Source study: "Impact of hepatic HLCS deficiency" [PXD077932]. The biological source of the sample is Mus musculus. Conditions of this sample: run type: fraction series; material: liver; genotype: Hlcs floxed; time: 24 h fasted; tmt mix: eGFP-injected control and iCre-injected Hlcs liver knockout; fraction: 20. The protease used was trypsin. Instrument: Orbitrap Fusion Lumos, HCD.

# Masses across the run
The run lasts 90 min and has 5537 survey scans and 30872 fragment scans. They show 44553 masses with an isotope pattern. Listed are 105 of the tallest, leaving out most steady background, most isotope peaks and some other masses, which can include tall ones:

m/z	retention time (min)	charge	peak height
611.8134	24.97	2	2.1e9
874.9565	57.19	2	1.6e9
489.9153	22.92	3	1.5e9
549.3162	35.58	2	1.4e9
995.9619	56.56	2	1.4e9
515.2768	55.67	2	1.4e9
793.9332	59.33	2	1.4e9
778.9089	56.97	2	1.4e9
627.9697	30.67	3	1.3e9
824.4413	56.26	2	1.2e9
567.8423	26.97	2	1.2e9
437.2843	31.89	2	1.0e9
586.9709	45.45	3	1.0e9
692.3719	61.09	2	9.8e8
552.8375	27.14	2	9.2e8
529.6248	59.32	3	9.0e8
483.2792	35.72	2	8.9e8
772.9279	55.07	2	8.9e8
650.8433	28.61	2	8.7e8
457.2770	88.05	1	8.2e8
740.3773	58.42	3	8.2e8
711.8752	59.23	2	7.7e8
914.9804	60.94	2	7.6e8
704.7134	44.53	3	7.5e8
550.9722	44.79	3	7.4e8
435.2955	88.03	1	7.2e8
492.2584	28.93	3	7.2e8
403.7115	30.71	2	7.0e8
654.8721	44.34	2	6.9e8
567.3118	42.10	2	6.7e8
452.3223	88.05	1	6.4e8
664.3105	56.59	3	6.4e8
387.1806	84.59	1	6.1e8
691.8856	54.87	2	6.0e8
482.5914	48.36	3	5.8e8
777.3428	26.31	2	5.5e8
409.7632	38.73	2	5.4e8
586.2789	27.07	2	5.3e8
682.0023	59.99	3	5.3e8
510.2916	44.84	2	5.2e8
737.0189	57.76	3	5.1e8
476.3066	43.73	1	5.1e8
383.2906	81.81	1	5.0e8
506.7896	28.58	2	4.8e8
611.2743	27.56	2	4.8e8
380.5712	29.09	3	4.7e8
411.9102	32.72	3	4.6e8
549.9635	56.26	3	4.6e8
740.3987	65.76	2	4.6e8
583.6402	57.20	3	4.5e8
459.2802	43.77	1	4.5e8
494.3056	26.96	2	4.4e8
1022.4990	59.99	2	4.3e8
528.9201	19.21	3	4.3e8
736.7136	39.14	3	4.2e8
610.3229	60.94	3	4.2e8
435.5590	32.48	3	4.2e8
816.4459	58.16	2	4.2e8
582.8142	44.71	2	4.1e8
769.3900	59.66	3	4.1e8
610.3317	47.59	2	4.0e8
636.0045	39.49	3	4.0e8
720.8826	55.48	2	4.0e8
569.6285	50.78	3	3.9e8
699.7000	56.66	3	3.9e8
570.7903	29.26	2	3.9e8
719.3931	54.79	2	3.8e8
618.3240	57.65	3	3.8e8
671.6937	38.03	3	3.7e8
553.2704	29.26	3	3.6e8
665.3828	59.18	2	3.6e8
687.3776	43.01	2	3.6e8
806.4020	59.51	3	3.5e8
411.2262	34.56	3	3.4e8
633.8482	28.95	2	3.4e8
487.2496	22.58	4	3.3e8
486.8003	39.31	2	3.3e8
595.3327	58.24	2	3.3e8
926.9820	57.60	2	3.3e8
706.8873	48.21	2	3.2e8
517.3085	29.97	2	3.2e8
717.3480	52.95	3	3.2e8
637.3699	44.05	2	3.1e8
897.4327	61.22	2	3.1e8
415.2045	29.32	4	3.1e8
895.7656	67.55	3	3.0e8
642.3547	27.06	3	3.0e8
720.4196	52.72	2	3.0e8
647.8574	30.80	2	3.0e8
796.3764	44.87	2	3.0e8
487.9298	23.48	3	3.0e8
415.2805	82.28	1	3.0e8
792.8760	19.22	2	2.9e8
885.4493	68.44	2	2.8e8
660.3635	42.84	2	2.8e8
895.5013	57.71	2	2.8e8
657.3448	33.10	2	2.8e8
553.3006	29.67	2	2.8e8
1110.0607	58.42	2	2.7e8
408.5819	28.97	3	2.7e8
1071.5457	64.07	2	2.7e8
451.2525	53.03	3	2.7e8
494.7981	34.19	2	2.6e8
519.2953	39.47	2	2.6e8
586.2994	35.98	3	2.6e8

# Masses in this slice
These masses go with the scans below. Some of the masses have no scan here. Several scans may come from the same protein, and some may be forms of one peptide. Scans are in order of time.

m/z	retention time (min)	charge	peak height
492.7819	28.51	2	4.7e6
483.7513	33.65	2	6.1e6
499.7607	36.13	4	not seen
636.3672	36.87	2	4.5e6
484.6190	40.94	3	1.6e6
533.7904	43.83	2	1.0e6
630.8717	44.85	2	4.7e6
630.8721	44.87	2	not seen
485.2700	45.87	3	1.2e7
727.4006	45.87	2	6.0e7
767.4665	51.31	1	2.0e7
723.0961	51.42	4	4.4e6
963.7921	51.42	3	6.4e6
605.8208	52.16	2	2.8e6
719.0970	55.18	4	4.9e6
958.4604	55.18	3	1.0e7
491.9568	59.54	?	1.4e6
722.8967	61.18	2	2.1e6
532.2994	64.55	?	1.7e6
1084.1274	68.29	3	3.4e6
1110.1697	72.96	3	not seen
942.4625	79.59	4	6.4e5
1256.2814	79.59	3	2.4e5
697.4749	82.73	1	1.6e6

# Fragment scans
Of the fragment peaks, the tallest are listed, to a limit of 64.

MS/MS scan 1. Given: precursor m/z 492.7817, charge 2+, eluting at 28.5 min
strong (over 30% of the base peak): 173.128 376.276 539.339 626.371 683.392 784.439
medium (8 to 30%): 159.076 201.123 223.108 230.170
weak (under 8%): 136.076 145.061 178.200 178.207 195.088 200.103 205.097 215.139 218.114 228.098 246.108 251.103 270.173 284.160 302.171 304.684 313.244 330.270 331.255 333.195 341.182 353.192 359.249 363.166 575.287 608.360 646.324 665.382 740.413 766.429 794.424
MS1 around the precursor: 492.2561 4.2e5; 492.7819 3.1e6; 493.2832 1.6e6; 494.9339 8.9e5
Explained peaks: y1 = 376.276; y2 = 539.339; y3 = 626.371; y4 = 683.392; y5 = 784.439; b2 = 201.123; b3 = 302.171; y1-NH3 = 359.249; y3-H2O = 608.360; y4-H2O = 665.382; y4-H2O²⁺ = 333.195; y5-H2O = 766.429; b3-H2O = 284.160; b4-H2O = 341.182; a2 = 173.128; internal GS = 145.061; internal TG = 159.076; internal IT = 215.139; internal SY-CO = 223.108; internal TGS-H2O = 228.098; internal TGS = 246.108; internal SY = 251.103; Y immonium = 136.076; intact tag = 230.170
Suggested sequence: SITGSYK(tmt)
Match confidence: firm
Competing matches: none
Protein: Lysine--tRNA ligase (Kars1, Q99MN1)

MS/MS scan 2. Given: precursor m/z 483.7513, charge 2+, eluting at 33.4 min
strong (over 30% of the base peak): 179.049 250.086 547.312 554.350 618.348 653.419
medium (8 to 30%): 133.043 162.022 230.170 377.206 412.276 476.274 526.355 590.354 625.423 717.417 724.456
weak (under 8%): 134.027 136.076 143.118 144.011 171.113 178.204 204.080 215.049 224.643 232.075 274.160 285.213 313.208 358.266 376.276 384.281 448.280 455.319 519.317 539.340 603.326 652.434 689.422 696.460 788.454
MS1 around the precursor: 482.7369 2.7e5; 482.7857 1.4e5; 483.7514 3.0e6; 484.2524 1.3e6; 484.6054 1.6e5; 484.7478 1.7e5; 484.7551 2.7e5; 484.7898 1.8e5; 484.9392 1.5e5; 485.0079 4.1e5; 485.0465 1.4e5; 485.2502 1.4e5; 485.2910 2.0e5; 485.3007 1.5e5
Explained peaks: y1 = 179.049; y2 = 250.086; b1 = 377.206; b2 = 476.274; b3 = 547.312; b4 = 618.348; b5 = 717.417; b6 = 788.454; y2-H2O = 232.075; b2-CH4SO = 412.276; b4-CH4SO = 554.350; b5-CH4SO = 653.419; b6-CH4SO = 724.456; a2 = 448.280; a3 = 519.317; a4 = 590.354; a5 = 689.422; internal VA-CO = 143.118; internal VA = 171.113; C(cam) immonium = 133.043; intact tag = 230.170
Suggested sequence: (tmt)-M(ox)VAAVAC(cam)
Match confidence: firm
Competing matches: none
Protein: Methylcrotonoyl-CoA carboxylase beta chain, mitochondrial (Mccc2, Q3ULD5)

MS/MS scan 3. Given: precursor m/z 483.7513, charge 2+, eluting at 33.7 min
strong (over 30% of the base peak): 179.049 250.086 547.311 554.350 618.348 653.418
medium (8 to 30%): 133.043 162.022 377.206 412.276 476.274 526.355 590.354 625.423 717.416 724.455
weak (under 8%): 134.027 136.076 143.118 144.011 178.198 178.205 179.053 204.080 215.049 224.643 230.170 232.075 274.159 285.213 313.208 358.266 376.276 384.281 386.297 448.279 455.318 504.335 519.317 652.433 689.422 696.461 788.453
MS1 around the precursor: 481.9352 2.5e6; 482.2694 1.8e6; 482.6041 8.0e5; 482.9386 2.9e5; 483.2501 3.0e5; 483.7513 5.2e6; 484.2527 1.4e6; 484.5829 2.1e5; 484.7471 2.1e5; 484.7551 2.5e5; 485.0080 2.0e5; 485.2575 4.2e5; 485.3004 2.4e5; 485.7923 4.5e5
Same precursor as scan 2 and at about the same time. Shared peaks include scan 2's b1, b2, b3, b4, b5, b6, y1 and y2.
Explained peaks: y1 = 179.049; y2 = 250.086; b1 = 377.206; b2 = 476.274; b3 = 547.311; b4 = 618.348; b5 = 717.416; b6 = 788.453; y2-H2O = 232.075; b2-CH4SO = 412.276; b4-CH4SO = 554.350; b5-CH4SO = 653.418; b6-CH4SO = 724.455; a2 = 448.279; a3 = 519.317; a4 = 590.354; a5 = 689.422; C(cam) immonium = 133.043; intact tag = 230.170
Suggested sequence: (tmt)-M(ox)VAAVAC(cam)
Match confidence: firm
Competing matches: none
Protein: Methylcrotonoyl-CoA carboxylase beta chain, mitochondrial (Mccc2, Q3ULD5)

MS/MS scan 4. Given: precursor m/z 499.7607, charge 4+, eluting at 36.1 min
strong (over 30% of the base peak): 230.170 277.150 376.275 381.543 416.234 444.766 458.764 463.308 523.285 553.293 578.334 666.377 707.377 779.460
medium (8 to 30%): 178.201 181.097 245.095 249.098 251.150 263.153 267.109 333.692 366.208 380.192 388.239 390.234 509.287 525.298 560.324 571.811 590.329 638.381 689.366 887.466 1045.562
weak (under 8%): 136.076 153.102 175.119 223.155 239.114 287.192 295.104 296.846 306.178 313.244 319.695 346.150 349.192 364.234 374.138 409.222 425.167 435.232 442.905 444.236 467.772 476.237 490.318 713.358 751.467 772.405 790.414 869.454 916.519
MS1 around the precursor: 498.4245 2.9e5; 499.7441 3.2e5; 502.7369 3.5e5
Explained peaks: y1 = 376.275; y2 = 463.308; y3 = 578.334; y4 = 707.377; y6²⁺ = 476.237; b1 = 287.192; b2 = 416.234; b3 = 553.293; b3²⁺ = 277.150; b4 = 666.377; b4²⁺ = 333.692; b5 = 779.460; b5²⁺ = 390.234; b6 = 916.519; b6²⁺ = 458.764; b6³⁺ = 306.178; b7 = 1045.562; b7²⁺ = 523.285; b7³⁺ = 349.192; b8²⁺ = 571.811; b8³⁺ = 381.543; y2-H2O²⁺ = 223.155; y3-H2O = 560.324; y4-H2O = 689.366; y5-CH4SO = 790.414; y6-CH4SO = 887.466; y6-CH4SO²⁺ = 444.236; y10-H2O²⁺ = 713.358; a2 = 388.239; a3 = 525.298; a4 = 638.381; a5 = 751.467; internal EH-CO = 239.114; internal PM(ox) = 245.095; internal EH-H2O = 249.098; internal HL = 251.150; internal EH = 267.109; internal HLL = 364.234; internal EPM(ox) = 374.138; internal EHL = 380.192; intact tag = 230.170
Suggested sequence: (tmt)-GEHLLHEPM(ox)EDSK(tmt)
Match confidence: firm
Competing matches: none
Protein: Utrophin (Utrn, E9Q6R7)

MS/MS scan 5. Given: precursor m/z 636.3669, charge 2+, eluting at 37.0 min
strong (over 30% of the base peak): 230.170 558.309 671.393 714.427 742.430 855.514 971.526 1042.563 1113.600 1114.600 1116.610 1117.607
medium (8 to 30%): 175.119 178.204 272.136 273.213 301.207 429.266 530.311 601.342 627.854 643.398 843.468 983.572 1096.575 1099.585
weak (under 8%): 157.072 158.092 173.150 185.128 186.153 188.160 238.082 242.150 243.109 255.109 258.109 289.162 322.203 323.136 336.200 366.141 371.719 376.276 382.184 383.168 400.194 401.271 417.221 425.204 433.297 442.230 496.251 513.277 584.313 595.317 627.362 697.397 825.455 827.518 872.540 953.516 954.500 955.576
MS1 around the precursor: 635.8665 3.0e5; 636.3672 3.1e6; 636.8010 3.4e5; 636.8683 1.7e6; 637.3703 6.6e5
Explained peaks: y1 = 175.119; y2 = 289.162; y3 = 417.221; y5 = 601.342; y6 = 714.427; y7 = 843.468; y8 = 971.526; b1 = 301.207; b2 = 429.266; b3 = 558.309; b4 = 671.393; b5 = 742.430; b6 = 855.514; b7 = 983.572; y1-NH3 = 158.092; y2-NH3 = 272.136; y3-NH3 = 400.194; y4-NH3 = 513.277; y5-NH3 = 584.313; y6-NH3 = 697.397; y7-H2O = 825.455; y8-H2O = 953.516; y8-NH3 = 954.500; a1 = 273.213; a2 = 401.271; a4 = 643.398; a6 = 827.518; a7 = 955.576; parent-H2O²⁺ = 627.362; parent-NH3²⁺ = 627.854; internal IA = 185.128; internal LQ = 242.150; internal QN = 243.109; internal QE = 258.109; internal QEIA = 442.230; intact tag = 230.170
Suggested sequence: (tmt)-AQEIALQNR
Match confidence: firm
Competing matches: none
Protein: Methylcrotonoyl-CoA carboxylase beta chain, mitochondrial (Mccc2, Q3ULD5)

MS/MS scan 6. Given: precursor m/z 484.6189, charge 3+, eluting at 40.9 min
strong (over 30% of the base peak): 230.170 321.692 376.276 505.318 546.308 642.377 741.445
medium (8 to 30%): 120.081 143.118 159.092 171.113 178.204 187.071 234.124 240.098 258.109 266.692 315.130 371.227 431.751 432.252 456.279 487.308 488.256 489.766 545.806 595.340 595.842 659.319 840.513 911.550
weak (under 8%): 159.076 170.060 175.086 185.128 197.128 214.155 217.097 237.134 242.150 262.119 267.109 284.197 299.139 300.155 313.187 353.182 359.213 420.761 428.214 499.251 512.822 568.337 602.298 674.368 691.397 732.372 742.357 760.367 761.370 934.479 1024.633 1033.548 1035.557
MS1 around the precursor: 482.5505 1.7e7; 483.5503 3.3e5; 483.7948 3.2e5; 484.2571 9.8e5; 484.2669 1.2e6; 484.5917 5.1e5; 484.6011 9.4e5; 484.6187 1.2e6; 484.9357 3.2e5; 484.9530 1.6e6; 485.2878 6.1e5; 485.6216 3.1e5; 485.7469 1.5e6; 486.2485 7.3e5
Explained peaks: y1 = 376.276; y2 = 505.318; y3 = 642.377; y3²⁺ = 321.692; y4 = 741.445; y4²⁺ = 371.227; y5 = 840.513; y5²⁺ = 420.761; y6 = 911.550; y6²⁺ = 456.279; y7 = 1024.633; y7²⁺ = 512.822; b2 = 171.113; b3 = 300.155; b4 = 428.214; y2-H2O = 487.308; y8-NH3²⁺ = 568.337; a2 = 143.118; internal GE-CO = 159.076; internal IA = 185.128; internal GE = 187.071; internal QI-CO = 214.155; internal VH = 237.134; internal EQ-H2O = 240.098; internal QI = 242.150; internal EQ = 258.109; internal HE = 267.109; internal IAV = 284.197; internal QIA = 313.187; internal GEQ = 315.130; intact tag = 230.170
Suggested sequence: LGEQIAVVHEK(tmt)
Match confidence: firm
Competing matches: none
Protein: Utrophin (Utrn, E9Q6R7)

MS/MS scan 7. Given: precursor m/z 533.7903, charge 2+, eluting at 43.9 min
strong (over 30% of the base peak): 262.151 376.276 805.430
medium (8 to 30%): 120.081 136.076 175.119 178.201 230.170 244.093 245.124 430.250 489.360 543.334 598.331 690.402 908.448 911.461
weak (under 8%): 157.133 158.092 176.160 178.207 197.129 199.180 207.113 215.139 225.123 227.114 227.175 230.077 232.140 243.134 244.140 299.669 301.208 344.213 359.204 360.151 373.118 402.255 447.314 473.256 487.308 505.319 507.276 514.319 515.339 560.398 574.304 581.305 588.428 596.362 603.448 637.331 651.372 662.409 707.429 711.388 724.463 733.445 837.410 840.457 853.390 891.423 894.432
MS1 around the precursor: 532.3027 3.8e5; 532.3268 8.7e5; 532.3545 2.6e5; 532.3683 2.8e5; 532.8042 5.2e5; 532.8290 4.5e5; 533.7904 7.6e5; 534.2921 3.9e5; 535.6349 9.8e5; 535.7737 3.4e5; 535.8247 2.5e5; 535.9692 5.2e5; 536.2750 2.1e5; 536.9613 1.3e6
Explained peaks: y1 = 175.119; y2 = 262.151; b3 = 543.334; b4 = 690.402; b5 = 805.430; y1-NH3 = 158.092; y2-H2O = 244.140; y2-NH3 = 245.124; y3-NH3 = 360.151; a3 = 515.339; a4 = 662.409; F immonium = 120.081; intact tag = 230.170
Suggested sequence: (tmt)-LEAFN(deam)SR
Match confidence: good
Competing matches: none
Protein: Utrophin (Utrn, E9Q6R7)

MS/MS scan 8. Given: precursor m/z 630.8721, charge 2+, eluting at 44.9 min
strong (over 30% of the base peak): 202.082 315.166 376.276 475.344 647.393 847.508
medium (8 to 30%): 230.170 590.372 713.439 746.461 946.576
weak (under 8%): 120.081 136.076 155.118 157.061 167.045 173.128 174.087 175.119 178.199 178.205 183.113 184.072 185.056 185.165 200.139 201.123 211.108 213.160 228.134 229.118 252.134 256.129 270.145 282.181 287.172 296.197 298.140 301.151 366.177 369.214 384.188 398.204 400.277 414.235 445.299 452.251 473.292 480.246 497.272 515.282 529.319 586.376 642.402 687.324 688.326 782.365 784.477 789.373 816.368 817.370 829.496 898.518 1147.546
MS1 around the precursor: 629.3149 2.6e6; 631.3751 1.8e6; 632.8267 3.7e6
Explained peaks: y1 = 376.276; y2 = 475.344; y3 = 590.372; y4 = 647.393; y5 = 746.461; y6 = 847.508; y7 = 946.576; b2 = 202.082; b3 = 315.166; b4 = 414.235; b5 = 515.282; y6-H2O = 829.496; b2-H2O = 184.072; b2-NH3 = 185.056; b3-NH3 = 298.140; b5-H2O = 497.272; a2 = 174.087; a3 = 287.172; internal VT-CO = 173.128; internal VT-H2O = 183.113; internal IV-CO = 185.165; internal NI-CO = 200.139; internal VT = 201.123; internal IV = 213.160; internal NI = 228.134; intact tag = 230.170
Suggested sequence: SNIVTVGDVK(tmt)
Match confidence: firm
Competing matches: none
Protein: Utrophin (Utrn, E9Q6R7)

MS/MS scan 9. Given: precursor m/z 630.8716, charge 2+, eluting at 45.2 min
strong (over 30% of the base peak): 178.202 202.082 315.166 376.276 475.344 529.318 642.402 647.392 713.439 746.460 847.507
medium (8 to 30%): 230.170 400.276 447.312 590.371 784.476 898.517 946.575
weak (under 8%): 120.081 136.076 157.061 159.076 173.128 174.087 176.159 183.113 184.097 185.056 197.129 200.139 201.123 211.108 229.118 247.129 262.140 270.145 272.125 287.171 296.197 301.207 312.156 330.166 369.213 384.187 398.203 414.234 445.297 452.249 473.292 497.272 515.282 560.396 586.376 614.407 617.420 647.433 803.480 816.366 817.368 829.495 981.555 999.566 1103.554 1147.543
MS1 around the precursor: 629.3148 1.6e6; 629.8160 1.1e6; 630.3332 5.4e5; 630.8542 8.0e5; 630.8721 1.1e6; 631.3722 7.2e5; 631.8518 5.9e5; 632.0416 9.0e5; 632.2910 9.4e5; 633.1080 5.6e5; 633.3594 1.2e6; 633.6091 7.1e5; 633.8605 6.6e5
The same precursor as scan 8 and at about the same time. Recurring here: that scan's b5, y1, y2, y3, y4, y5, y6 and y7.
Explained peaks: y1 = 376.276; y2 = 475.344; y3 = 590.371; y4 = 647.392; y5 = 746.460; y6 = 847.507; y7 = 946.575; b2 = 202.082; b3 = 315.166; b4 = 414.234; b5 = 515.282; y6-H2O = 829.495; b2-NH3 = 185.056; b5-H2O = 497.272; a2 = 174.087; a3 = 287.171; internal VT-CO = 173.128; internal VT-H2O = 183.113; internal VT = 201.123; internal VGD = 272.125; intact tag = 230.170
Suggested sequence: SNIVTVGDVK(tmt)
Match confidence: firm
Competing matches: none
Protein: Utrophin (Utrn, E9Q6R7)

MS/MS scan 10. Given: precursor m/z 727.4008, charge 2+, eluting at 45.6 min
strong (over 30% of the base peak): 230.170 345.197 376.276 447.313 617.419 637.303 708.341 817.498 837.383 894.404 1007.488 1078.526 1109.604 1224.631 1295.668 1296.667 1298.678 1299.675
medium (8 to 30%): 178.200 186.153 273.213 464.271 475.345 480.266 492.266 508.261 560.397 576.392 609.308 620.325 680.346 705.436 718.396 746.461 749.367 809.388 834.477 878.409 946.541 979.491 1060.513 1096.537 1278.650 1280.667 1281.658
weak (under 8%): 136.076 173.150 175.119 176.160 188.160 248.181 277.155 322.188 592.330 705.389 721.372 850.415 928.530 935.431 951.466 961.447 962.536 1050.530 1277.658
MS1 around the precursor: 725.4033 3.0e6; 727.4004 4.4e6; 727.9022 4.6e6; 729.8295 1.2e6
Explained peaks: y1 = 376.276; y2 = 447.313; y3 = 560.397; y4 = 617.419; y5 = 746.461; y6 = 817.498; y7 = 946.541; y8 = 1109.604; b1 = 345.197; b2 = 508.261; b3 = 637.303; b4 = 708.341; b5 = 837.383; b6 = 894.404; b7 = 1007.488; b8 = 1078.526; y7-H2O = 928.530; b8-H2O = 1060.513; a2 = 480.266; a3 = 609.308; a4 = 680.346; a5 = 809.388; a7 = 979.491; a8 = 1050.530; parent-H2O²⁺ = 718.396; Y immonium = 136.076; intact tag = 230.170
Suggested sequence: (tmt)-DYEAEGIAK(tmt)
Match confidence: firm
Competing matches: none
Protein: Methylcrotonoyl-CoA carboxylase beta chain, mitochondrial (Mccc2, Q3ULD5)

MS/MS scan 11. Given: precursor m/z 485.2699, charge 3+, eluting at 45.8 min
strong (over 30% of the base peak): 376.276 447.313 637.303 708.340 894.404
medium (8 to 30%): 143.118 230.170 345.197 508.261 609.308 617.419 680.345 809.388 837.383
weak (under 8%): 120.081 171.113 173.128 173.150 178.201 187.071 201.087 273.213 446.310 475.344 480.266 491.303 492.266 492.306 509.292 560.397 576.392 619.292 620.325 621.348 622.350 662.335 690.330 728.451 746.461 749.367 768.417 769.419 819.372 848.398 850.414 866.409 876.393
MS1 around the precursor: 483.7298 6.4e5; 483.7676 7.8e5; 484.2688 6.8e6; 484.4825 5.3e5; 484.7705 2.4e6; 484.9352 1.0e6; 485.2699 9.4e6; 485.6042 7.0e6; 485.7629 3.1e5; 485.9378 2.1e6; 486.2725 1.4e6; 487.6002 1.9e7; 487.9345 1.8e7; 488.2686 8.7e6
Same neutral mass as scan 10, in a different charge state and at about the same time. The peaks in common include scan 10's b4, b5, b6, y1, y2, y3, y4 and y5.
Explained peaks: y1 = 376.276; y2 = 447.313; y3 = 560.397; y4 = 617.419; y5 = 746.461; b1 = 345.197; b2 = 508.261; b3 = 637.303; b4 = 708.340; b5 = 837.383; b6 = 894.404; y5-H2O = 728.451; b3-H2O = 619.292; b4-H2O = 690.330; b5-H2O = 819.372; b6-H2O = 876.393; a2 = 480.266; a3 = 609.308; a4 = 680.345; a5 = 809.388; a6 = 866.409; internal GI-CO = 143.118; internal GI = 171.113; internal EG = 187.071; internal EA = 201.087; intact tag = 230.170
Suggested sequence: (tmt)-DYEAEGIAK(tmt)
Match confidence: firm
Competing matches: none
Protein: Methylcrotonoyl-CoA carboxylase beta chain, mitochondrial (Mccc2, Q3ULD5)

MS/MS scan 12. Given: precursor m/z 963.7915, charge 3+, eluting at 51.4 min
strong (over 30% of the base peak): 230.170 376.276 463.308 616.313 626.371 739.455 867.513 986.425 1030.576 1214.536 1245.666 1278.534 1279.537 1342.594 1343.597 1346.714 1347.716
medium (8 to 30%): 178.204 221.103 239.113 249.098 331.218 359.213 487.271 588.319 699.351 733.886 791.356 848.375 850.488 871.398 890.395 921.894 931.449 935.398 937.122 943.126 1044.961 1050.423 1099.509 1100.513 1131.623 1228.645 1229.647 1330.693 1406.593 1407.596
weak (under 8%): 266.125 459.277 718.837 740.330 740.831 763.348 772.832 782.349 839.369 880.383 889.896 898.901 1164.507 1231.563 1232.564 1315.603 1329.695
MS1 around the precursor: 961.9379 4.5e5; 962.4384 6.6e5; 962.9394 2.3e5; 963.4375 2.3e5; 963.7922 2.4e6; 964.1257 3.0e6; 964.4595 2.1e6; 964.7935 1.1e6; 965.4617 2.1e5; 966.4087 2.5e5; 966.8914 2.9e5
Explained peaks: y1 = 376.276; y2 = 463.308; y3 = 626.371; y4 = 739.455; y5 = 867.513; y6 = 1030.576; y7 = 1131.623; y8 = 1245.666; y9 = 1346.714; b1 = 359.213; b2 = 487.271; b3 = 616.313; b4 = 763.348; b6 = 935.398; b7 = 1050.423; b9 = 1278.534; b10 = 1406.593; y5-NH3 = 850.488; y8-NH3 = 1228.645; y9-NH3 = 1329.695; b4-CH4SO = 699.351; b6-CH4SO = 871.398; b7-CH4SO = 986.425; b8-CH4SO = 1099.509; b9-CH4SO = 1214.536; b10-CH4SO = 1342.594; b14-NH3²⁺ = 921.894; a1 = 331.218; a2 = 459.277; a3 = 588.319; internal HT-H2O = 221.103; internal HT = 239.113; internal QH = 266.125; intact tag = 230.170; b8-CH4SO 13C = 1100.513; y8-NH3 13C = 1229.647; b9 13C = 1279.537; y9-NH3 13C = 1330.693; b10-CH4SO 13C = 1343.597; y9 13C = 1347.716; b10 13C = 1407.596
Suggested sequence: (tmt)-EQEM(ox)GDDLDQHTNTYQIYSK(tmt)
Match confidence: firm
Competing matches: none
Protein: Glycine N-acyltransferase-like protein (Gm4952, Q5FW57)

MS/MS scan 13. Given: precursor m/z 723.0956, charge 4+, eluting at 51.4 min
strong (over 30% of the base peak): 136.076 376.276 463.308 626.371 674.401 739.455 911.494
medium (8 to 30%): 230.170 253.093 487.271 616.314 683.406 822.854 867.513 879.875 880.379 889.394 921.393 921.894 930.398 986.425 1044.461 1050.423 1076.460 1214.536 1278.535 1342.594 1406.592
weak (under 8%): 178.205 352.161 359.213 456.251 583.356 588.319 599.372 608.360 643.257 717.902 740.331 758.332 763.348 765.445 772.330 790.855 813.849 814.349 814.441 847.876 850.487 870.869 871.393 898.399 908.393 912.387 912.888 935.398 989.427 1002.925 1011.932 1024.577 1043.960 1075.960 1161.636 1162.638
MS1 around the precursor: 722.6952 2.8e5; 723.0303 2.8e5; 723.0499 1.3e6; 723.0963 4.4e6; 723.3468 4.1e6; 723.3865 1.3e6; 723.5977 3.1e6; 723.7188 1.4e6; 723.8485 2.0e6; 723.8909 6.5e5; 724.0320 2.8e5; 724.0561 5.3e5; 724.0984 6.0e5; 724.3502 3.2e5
The same neutral mass as scan 12, in a different charge state and at about the same time. Recurring here: that scan's b7, b9, b10, y1, y2, y3, y4 and y5.
Explained peaks: y1 = 376.276; y2 = 463.308; y3 = 626.371; y4 = 739.455; y5 = 867.513; b1 = 359.213; b2 = 487.271; b3 = 616.314; b4 = 763.348; b6 = 935.398; b7 = 1050.423; b9 = 1278.535; b10 = 1406.592; b11²⁺ = 772.330; b12²⁺ = 822.854; b13²⁺ = 879.875; b14²⁺ = 930.398; b15²⁺ = 1011.932; b16²⁺ = 1075.960; y3-H2O = 608.360; y5-NH3 = 850.487; b6-CH4SO = 871.393; b7-CH4SO = 986.425; b9-CH4SO = 1214.536; b10-CH4SO = 1342.594; b12-H2O²⁺ = 813.849; b13-H2O²⁺ = 870.869; b14-H2O²⁺ = 921.393; b14-NH3²⁺ = 921.894; b15-H2O²⁺ = 1002.925; a3 = 588.319; Y immonium = 136.076; intact tag = 230.170; b12-H2O²⁺ 13C = 814.349; b13²⁺ 13C = 880.379; b16²⁺ 13C = 1076.460
Suggested sequence: (tmt)-EQEM(ox)GDDLDQHTNTYQIYSK(tmt)
Match confidence: firm
Competing matches: none
Protein: Glycine N-acyltransferase-like protein (Gm4952, Q5FW57)

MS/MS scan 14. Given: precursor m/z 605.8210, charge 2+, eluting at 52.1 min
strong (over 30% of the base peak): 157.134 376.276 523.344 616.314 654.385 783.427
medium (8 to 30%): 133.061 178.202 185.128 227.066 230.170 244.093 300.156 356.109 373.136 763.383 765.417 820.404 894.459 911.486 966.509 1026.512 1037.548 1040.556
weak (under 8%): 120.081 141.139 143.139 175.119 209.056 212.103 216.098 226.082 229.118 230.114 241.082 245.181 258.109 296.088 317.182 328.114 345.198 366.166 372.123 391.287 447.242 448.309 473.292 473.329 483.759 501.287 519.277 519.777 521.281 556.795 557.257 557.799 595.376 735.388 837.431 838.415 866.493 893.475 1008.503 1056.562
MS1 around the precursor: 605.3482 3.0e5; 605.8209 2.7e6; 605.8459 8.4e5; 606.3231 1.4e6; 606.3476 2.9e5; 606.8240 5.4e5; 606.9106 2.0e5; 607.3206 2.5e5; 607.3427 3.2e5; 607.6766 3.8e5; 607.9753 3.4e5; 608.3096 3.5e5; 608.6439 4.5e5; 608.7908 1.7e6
Explained peaks: y1 = 376.276; y2 = 523.344; y3 = 654.385; y4 = 783.427; y5 = 911.486; y6 = 1026.512; b2 = 185.128; b3 = 300.156; b5 = 557.257; y4-H2O = 765.417; y5-H2O = 893.475; y5-NH3 = 894.459; y5-H2O²⁺ = 447.242; y6-H2O = 1008.503; a2 = 157.134; internal DQ-CO = 216.098; internal ID = 229.118; internal QE-CO = 230.114; internal DQ = 244.093; internal QE = 258.109; internal DQE = 373.136; F immonium = 120.081; intact tag = 230.170
Suggested sequence: AIDQEMFK(tmt)
Match confidence: firm
Competing matches: none
Protein: Glycine N-acyltransferase-like protein (Gm4952, Q5FW57)

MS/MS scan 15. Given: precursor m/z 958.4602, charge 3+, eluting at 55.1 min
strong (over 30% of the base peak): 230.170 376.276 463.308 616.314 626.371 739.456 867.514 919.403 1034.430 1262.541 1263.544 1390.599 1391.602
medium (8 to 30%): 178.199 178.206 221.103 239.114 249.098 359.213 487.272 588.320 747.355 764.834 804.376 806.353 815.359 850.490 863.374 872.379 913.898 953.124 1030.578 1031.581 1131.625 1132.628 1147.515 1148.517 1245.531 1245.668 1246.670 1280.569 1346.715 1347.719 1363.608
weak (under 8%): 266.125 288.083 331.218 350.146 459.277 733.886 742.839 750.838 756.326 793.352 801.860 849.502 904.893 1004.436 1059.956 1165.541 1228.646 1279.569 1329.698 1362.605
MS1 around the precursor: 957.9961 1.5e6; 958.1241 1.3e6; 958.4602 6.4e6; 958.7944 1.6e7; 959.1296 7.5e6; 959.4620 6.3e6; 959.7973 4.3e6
Against scan 12, this peptide measures about 15.99 Da lighter. The peaks in common include that scan's y2, y3, y4, y5, y6, y7, y8 and y9. Moved by the same mass: scan 12's b4 to 747.355, b6 to 919.403, b7 to 1034.430, b9 to 1262.541, b10 to 1390.599.
Explained peaks: y1 = 376.276; y2 = 463.308; y3 = 626.371; y4 = 739.456; y5 = 867.514; y6 = 1030.578; y7 = 1131.625; y8 = 1245.668; y9 = 1346.715; b1 = 359.213; b2 = 487.272; b3 = 616.314; b4 = 747.355; b5 = 804.376; b6 = 919.403; b7 = 1034.430; b8 = 1147.515; b9 = 1262.541; b10 = 1390.599; y5-H2O = 849.502; y5-NH3 = 850.490; y8-NH3 = 1228.646; y9-NH3 = 1329.698; a1 = 331.218; a2 = 459.277; a3 = 588.320; a10 = 1362.605; internal HT-H2O = 221.103; internal HT = 239.114; internal QH = 266.125; internal GDD = 288.083; intact tag = 230.170; y6 13C = 1031.581; b8 13C = 1148.517; y8 13C = 1246.670; b9 13C = 1263.544; y9 13C = 1347.719; a10 13C = 1363.608; b10 13C = 1391.602
Suggested sequence: (tmt)-EQEMGDDLDQHTNTYQIYSK(tmt)
Match confidence: firm
Competing matches: none
Protein: Glycine N-acyltransferase-like protein (Gm4952, Q5FW57)

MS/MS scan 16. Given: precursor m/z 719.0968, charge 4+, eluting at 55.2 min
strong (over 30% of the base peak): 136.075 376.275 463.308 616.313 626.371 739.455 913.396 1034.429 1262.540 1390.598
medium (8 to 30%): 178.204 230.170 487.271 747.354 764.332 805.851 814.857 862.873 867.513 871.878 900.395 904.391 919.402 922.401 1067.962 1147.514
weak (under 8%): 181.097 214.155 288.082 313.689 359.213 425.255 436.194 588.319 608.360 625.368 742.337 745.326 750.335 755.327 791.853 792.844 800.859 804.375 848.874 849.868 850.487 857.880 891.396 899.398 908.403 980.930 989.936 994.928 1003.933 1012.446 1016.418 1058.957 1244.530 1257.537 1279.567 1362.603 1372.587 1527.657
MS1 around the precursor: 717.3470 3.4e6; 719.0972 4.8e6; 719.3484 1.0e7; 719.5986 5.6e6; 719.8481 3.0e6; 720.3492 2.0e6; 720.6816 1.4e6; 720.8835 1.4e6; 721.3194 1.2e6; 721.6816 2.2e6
The same neutral mass as scan 15, at another charge and at about the same time. Shared peaks include scan 15's b8, b9, b10, y1, y2, y3, y4 and y5.
Explained peaks: y1 = 376.275; y2 = 463.308; y3 = 626.371; y3²⁺ = 313.689; y4 = 739.455; y5 = 867.513; b1 = 359.213; b2 = 487.271; b3 = 616.313; b4 = 747.354; b5 = 804.375; b6 = 919.402; b7 = 1034.429; b8 = 1147.514; b9 = 1262.540; b10 = 1390.598; b11 = 1527.657; b11²⁺ = 764.332; b12²⁺ = 814.857; b13²⁺ = 871.878; b14²⁺ = 922.401; b15²⁺ = 1003.933; b16²⁺ = 1067.962; y3-H2O = 608.360; y5-NH3 = 850.487; y5-H2O²⁺ = 425.255; b7-H2O = 1016.418; b9-H2O = 1244.530; b10-H2O = 1372.587; b11-H2O²⁺ = 755.327; b12-H2O²⁺ = 805.851; b13-H2O²⁺ = 862.873; b14-H2O²⁺ = 913.396; b15-H2O²⁺ = 994.928; b16-H2O²⁺ = 1058.957; a3 = 588.319; a10 = 1362.603; internal GDD = 288.082; Y immonium = 136.075; intact tag = 230.170
Suggested sequence: (tmt)-EQEMGDDLDQHTNTYQIYSK(tmt)
Match confidence: firm
Competing matches: none
Protein: Glycine N-acyltransferase-like protein (Gm4952, Q5FW57)

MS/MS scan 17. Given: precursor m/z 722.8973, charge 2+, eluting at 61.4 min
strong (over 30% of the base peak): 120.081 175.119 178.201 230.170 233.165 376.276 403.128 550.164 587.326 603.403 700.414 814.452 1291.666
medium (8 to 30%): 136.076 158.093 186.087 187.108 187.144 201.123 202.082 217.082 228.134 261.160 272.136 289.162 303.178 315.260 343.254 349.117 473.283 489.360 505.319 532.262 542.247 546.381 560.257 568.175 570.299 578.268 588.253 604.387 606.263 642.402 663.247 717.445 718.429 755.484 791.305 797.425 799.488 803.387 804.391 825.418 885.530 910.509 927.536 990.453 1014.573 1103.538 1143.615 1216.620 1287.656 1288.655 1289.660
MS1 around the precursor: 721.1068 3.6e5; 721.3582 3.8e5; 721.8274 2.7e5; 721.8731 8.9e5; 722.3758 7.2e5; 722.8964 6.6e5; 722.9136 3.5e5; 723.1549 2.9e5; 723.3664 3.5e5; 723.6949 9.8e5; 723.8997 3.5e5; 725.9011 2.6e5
Explained peaks: y1 = 175.119; y2 = 303.178; y6 = 803.387; b1 = 343.254; b4 = 642.402; b5 = 755.484; y1-NH3 = 158.093; a1 = 315.260; intact tag = 230.170
Suggested sequence: (tmt)-IIADLEEEQR
Match confidence: fair
Competing matches: none
Protein: Utrophin (Utrn, E9Q6R7), if the peptide is right

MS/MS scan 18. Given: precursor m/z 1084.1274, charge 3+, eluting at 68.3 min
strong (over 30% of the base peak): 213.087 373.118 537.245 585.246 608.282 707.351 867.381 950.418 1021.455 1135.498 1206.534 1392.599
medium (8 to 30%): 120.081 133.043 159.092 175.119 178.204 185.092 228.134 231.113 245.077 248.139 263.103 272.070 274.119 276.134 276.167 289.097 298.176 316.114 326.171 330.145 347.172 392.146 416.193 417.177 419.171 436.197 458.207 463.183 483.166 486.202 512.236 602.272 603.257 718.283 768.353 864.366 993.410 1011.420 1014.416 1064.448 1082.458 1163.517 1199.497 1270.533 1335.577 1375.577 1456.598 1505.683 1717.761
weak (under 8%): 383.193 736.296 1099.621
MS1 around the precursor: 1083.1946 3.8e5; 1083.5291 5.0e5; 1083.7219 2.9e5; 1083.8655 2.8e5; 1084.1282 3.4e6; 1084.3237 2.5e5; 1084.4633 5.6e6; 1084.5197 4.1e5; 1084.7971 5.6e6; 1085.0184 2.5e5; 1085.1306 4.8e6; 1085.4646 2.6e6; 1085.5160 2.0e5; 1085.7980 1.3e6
Explained peaks: y1 = 175.119; y2 = 276.167; y3 = 436.197; y4 = 537.245; y5 = 608.282; y6 = 707.351; y7 = 867.381; y8 = 1014.416; y10 = 1199.497; y11 = 1270.533; y13 = 1456.598; b2 = 276.134; b3 = 347.172; b8 = 1011.420; b9 = 1082.458; y3-NH3 = 419.171; y8-CH4SO = 950.418; y9-CH4SO = 1021.455; y10-CH4SO = 1135.498; y11-CH4SO = 1206.534; y12-CH4SO = 1335.577; y13-CH4SO = 1392.599; y14-CH4SO = 1505.683; y16-CH4SO = 1717.761; b3-NH3 = 330.145; b4-H2O = 416.193; b4-NH3 = 417.177; b5-H2O = 602.272; b5-NH3 = 603.257; b7-H2O = 864.366; b8-H2O = 993.410; b9-H2O = 1064.448; b10-H2O = 1163.517; a2 = 248.139; internal PD-CO = 185.092; internal PD = 213.087; internal VQ = 228.134; internal DE = 245.077; internal FD = 263.103; internal SW = 274.119; internal QC(cam) = 289.097; internal DEA = 316.114; internal PDI = 326.171; internal C(cam)PD = 373.118; internal PDIG = 383.193; internal FDE = 392.146; internal FDEA = 463.183; internal C(cam)PDI = 486.202; internal PDIGE = 512.236; F immonium = 120.081; C(cam) immonium = 133.043; W immonium = 159.092
Suggested sequence: QFASWFDEAVQC(cam)PDIGEANAM(ox)C(cam)VATC(cam)TR
Match confidence: firm
Competing matches: none
Protein: Pyridoxine-5'-phosphate oxidase (Pnpo, Q91XF0)

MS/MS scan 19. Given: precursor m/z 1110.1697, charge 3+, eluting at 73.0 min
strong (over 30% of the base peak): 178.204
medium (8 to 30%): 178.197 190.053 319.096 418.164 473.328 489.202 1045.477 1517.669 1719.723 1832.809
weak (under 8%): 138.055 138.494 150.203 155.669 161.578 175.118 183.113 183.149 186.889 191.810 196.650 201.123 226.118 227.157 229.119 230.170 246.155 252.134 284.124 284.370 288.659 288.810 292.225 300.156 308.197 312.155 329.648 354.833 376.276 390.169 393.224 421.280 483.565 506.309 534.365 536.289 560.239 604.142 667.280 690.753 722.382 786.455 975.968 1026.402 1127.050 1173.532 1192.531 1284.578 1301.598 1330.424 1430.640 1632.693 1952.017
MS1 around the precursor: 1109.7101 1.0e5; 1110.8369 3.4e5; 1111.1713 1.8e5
Explained peaks: y1 = 175.118; y2 = 246.155; y3 = 393.224; y4 = 506.309; y6 = 722.382; y8 = 1045.477; y9 = 1173.532; y10 = 1301.598; y11 = 1430.640; y12 = 1517.669; y13 = 1632.693; y14 = 1719.723; y15 = 1832.809; y19²⁺ = 1127.050; b1 = 190.053; b2 = 319.096; b3 = 418.164; b4 = 489.202; b5 = 560.239; y10-NH3 = 1284.578; a3 = 390.169; internal LS-H2O = 183.113; internal LS = 201.123; internal AGP = 226.118; internal EV = 229.119; internal GPP = 252.134; internal EVA = 300.156; internal PPL = 308.197; internal PPLL = 421.280; internal PPLLL = 534.365
Suggested sequence: (ac)-M(ox)EVAAGGGC(cam)GAGPPLLLSDSEQQC(cam)YSELFAR
Match confidence: firm
Competing matches: none
Protein: RalBP1-associated Eps domain-containing protein 2 (Reps2, Q80XA6)

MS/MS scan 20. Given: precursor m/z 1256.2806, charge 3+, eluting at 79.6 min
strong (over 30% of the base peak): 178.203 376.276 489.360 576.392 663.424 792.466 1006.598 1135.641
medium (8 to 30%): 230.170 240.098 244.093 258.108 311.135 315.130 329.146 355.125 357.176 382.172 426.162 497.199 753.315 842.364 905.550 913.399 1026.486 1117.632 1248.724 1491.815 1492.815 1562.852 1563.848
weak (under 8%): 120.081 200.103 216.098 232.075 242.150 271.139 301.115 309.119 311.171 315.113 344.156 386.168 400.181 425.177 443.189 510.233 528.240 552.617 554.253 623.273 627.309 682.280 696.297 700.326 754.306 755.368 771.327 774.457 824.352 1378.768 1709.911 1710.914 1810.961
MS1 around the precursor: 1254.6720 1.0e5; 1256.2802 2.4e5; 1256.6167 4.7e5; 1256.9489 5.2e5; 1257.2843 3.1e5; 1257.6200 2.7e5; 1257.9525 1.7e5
Explained peaks: y1 = 376.276; y2 = 489.360; y3 = 576.392; y4 = 663.424; y5 = 792.466; y6 = 905.550; y7 = 1006.598; y8 = 1135.641; y9 = 1248.724; y11 = 1491.815; y12 = 1562.852; y13 = 1709.911; y14 = 1810.961; b2 = 258.108; b3 = 329.146; b4 = 400.181; b5 = 528.240; b8 = 771.327; b9 = 842.364; b10 = 913.399; b11 = 1026.486; y5-H2O = 774.457; y8-H2O = 1117.632; b2-H2O = 240.098; b3-H2O = 311.135; b4-H2O = 382.172; b5-H2O = 510.233; b7-H2O = 682.280; b8-H2O = 753.315; b8-NH3 = 754.306; b9-H2O = 824.352; internal QA = 200.103; internal QS = 216.098; internal C(cam)A = 232.075; internal LQ = 242.150; internal DQ = 244.093; internal QAA = 271.139; internal QGD = 301.115; internal ANE = 315.130; internal QSQ = 344.156; internal QLD = 357.176; F immonium = 120.081; intact tag = 230.170; y11 13C = 1492.815; y12 13C = 1563.848; y13 13C = 1710.914
Suggested sequence: EQAAQGDAAALQSQLDQC(cam)ATFANEIETIESSLK(tmt)
Match confidence: firm
Competing matches: none
Protein: Utrophin (Utrn, E9Q6R7)

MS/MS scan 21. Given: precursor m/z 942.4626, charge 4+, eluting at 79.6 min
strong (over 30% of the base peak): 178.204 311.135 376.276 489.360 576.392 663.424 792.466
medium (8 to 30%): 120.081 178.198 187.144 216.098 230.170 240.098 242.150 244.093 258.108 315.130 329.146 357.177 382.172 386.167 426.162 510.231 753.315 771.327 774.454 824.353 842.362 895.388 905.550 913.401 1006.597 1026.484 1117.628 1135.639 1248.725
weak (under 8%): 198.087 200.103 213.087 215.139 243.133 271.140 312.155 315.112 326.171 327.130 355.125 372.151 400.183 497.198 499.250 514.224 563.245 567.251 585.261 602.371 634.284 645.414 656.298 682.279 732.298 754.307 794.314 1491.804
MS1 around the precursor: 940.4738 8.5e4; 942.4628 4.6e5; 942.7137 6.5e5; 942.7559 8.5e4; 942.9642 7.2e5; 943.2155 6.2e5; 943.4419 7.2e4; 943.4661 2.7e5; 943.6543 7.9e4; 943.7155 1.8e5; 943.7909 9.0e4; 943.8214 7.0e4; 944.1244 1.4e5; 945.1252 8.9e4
Same neutral mass as scan 20, in a different charge state and at about the same time. The peaks in common include scan 20's y3, y4, y5, y6, y7, y8, y9 and y11.
Explained peaks: y1 = 376.276; y2 = 489.360; y3 = 576.392; y4 = 663.424; y5 = 792.466; y6 = 905.550; y7 = 1006.597; y8 = 1135.639; y9 = 1248.725; y11 = 1491.804; b2 = 258.108; b3 = 329.146; b4 = 400.183; b6 = 585.261; b8 = 771.327; b9 = 842.362; b10 = 913.401; b11 = 1026.484; y4-H2O = 645.414; y5-H2O = 774.454; y8-H2O = 1117.628; b2-H2O = 240.098; b3-H2O = 311.135; b4-H2O = 382.172; b5-H2O = 510.231; b6-H2O = 567.251; b7-H2O = 682.279; b8-H2O = 753.315; b8-NH3 = 754.307; b9-H2O = 824.353; b10-H2O = 895.388; internal TI-CO = 187.144; internal QS-H2O = 198.087; internal QA = 200.103; internal TI = 215.139; internal QS = 216.098; internal LQ = 242.150; internal EI = 243.133; internal DQ = 244.093; internal QAA = 271.140; internal ANE = 315.130; internal QLD = 357.177; internal AQGD = 372.151; F immonium = 120.081; intact tag = 230.170
Suggested sequence: EQAAQGDAAALQSQLDQC(cam)ATFANEIETIESSLK(tmt)
Match confidence: firm
Competing matches: none
Protein: Utrophin (Utrn, E9Q6R7)

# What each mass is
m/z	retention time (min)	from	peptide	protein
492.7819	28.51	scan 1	SITGSYK(tmt)	Kars1
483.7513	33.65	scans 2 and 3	(tmt)-M(ox)VAAVAC(cam)	Mccc2
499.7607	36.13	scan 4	(tmt)-GEHLLHEPM(ox)EDSK(tmt)	Utrn
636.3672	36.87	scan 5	(tmt)-AQEIALQNR	Mccc2
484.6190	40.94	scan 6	LGEQIAVVHEK(tmt)	Utrn
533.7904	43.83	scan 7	(tmt)-LEAFN(deam)SR	Utrn
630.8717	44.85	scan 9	SNIVTVGDVK(tmt)	Utrn
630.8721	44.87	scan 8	SNIVTVGDVK(tmt)	Utrn
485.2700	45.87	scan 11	(tmt)-DYEAEGIAK(tmt)	Mccc2
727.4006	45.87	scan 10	(tmt)-DYEAEGIAK(tmt)	Mccc2
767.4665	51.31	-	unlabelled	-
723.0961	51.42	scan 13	(tmt)-EQEM(ox)GDDLDQHTNTYQIYSK(tmt)	Gm4952
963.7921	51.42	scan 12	(tmt)-EQEM(ox)GDDLDQHTNTYQIYSK(tmt)	Gm4952
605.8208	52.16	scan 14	AIDQEMFK(tmt)	Gm4952
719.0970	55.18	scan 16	(tmt)-EQEMGDDLDQHTNTYQIYSK(tmt)	Gm4952
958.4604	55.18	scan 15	(tmt)-EQEMGDDLDQHTNTYQIYSK(tmt)	Gm4952
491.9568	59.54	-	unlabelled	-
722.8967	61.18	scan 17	(tmt)-IIADLEEEQR (uncertain)	Utrn, if the peptide is right
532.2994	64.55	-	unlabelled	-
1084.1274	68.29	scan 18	QFASWFDEAVQC(cam)PDIGEANAM(ox)C(cam)VATC(cam)TR	Pnpo
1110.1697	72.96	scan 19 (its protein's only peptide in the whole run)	(ac)-M(ox)EVAAGGGC(cam)GAGPPLLLSDSEQQC(cam)YSELFAR	Reps2 (rests on one peptide)
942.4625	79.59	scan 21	EQAAQGDAAALQSQLDQC(cam)ATFANEIETIESSLK(tmt)	Utrn
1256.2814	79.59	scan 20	EQAAQGDAAALQSQLDQC(cam)ATFANEIETIESSLK(tmt)	Utrn
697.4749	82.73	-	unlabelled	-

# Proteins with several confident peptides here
- Scans 2, 3, 5, 10 and 11: 3 peptides of Methylcrotonoyl-CoA carboxylase beta chain, mitochondrial (Mccc2, Q3ULD5). These scans cover residues 156-164, 412-420 and 425-431 of its 563 residues.
- Scans 4, 6, 7, 8, 9, 20 and 21: 5 peptides of Utrophin (Utrn, E9Q6R7). These scans cover residues 1042-1074, 1311-1317, 1816-1828, 1920-1930 and 2249-2258 of its 3430 residues. Scan 17 may belong here too.
- Scans 12, 13, 14, 15 and 16: 2 peptides of Glycine N-acyltransferase-like protein (Gm4952, Q5FW57). These scans cover residues 61-80 and 162-169 of its 296 residues.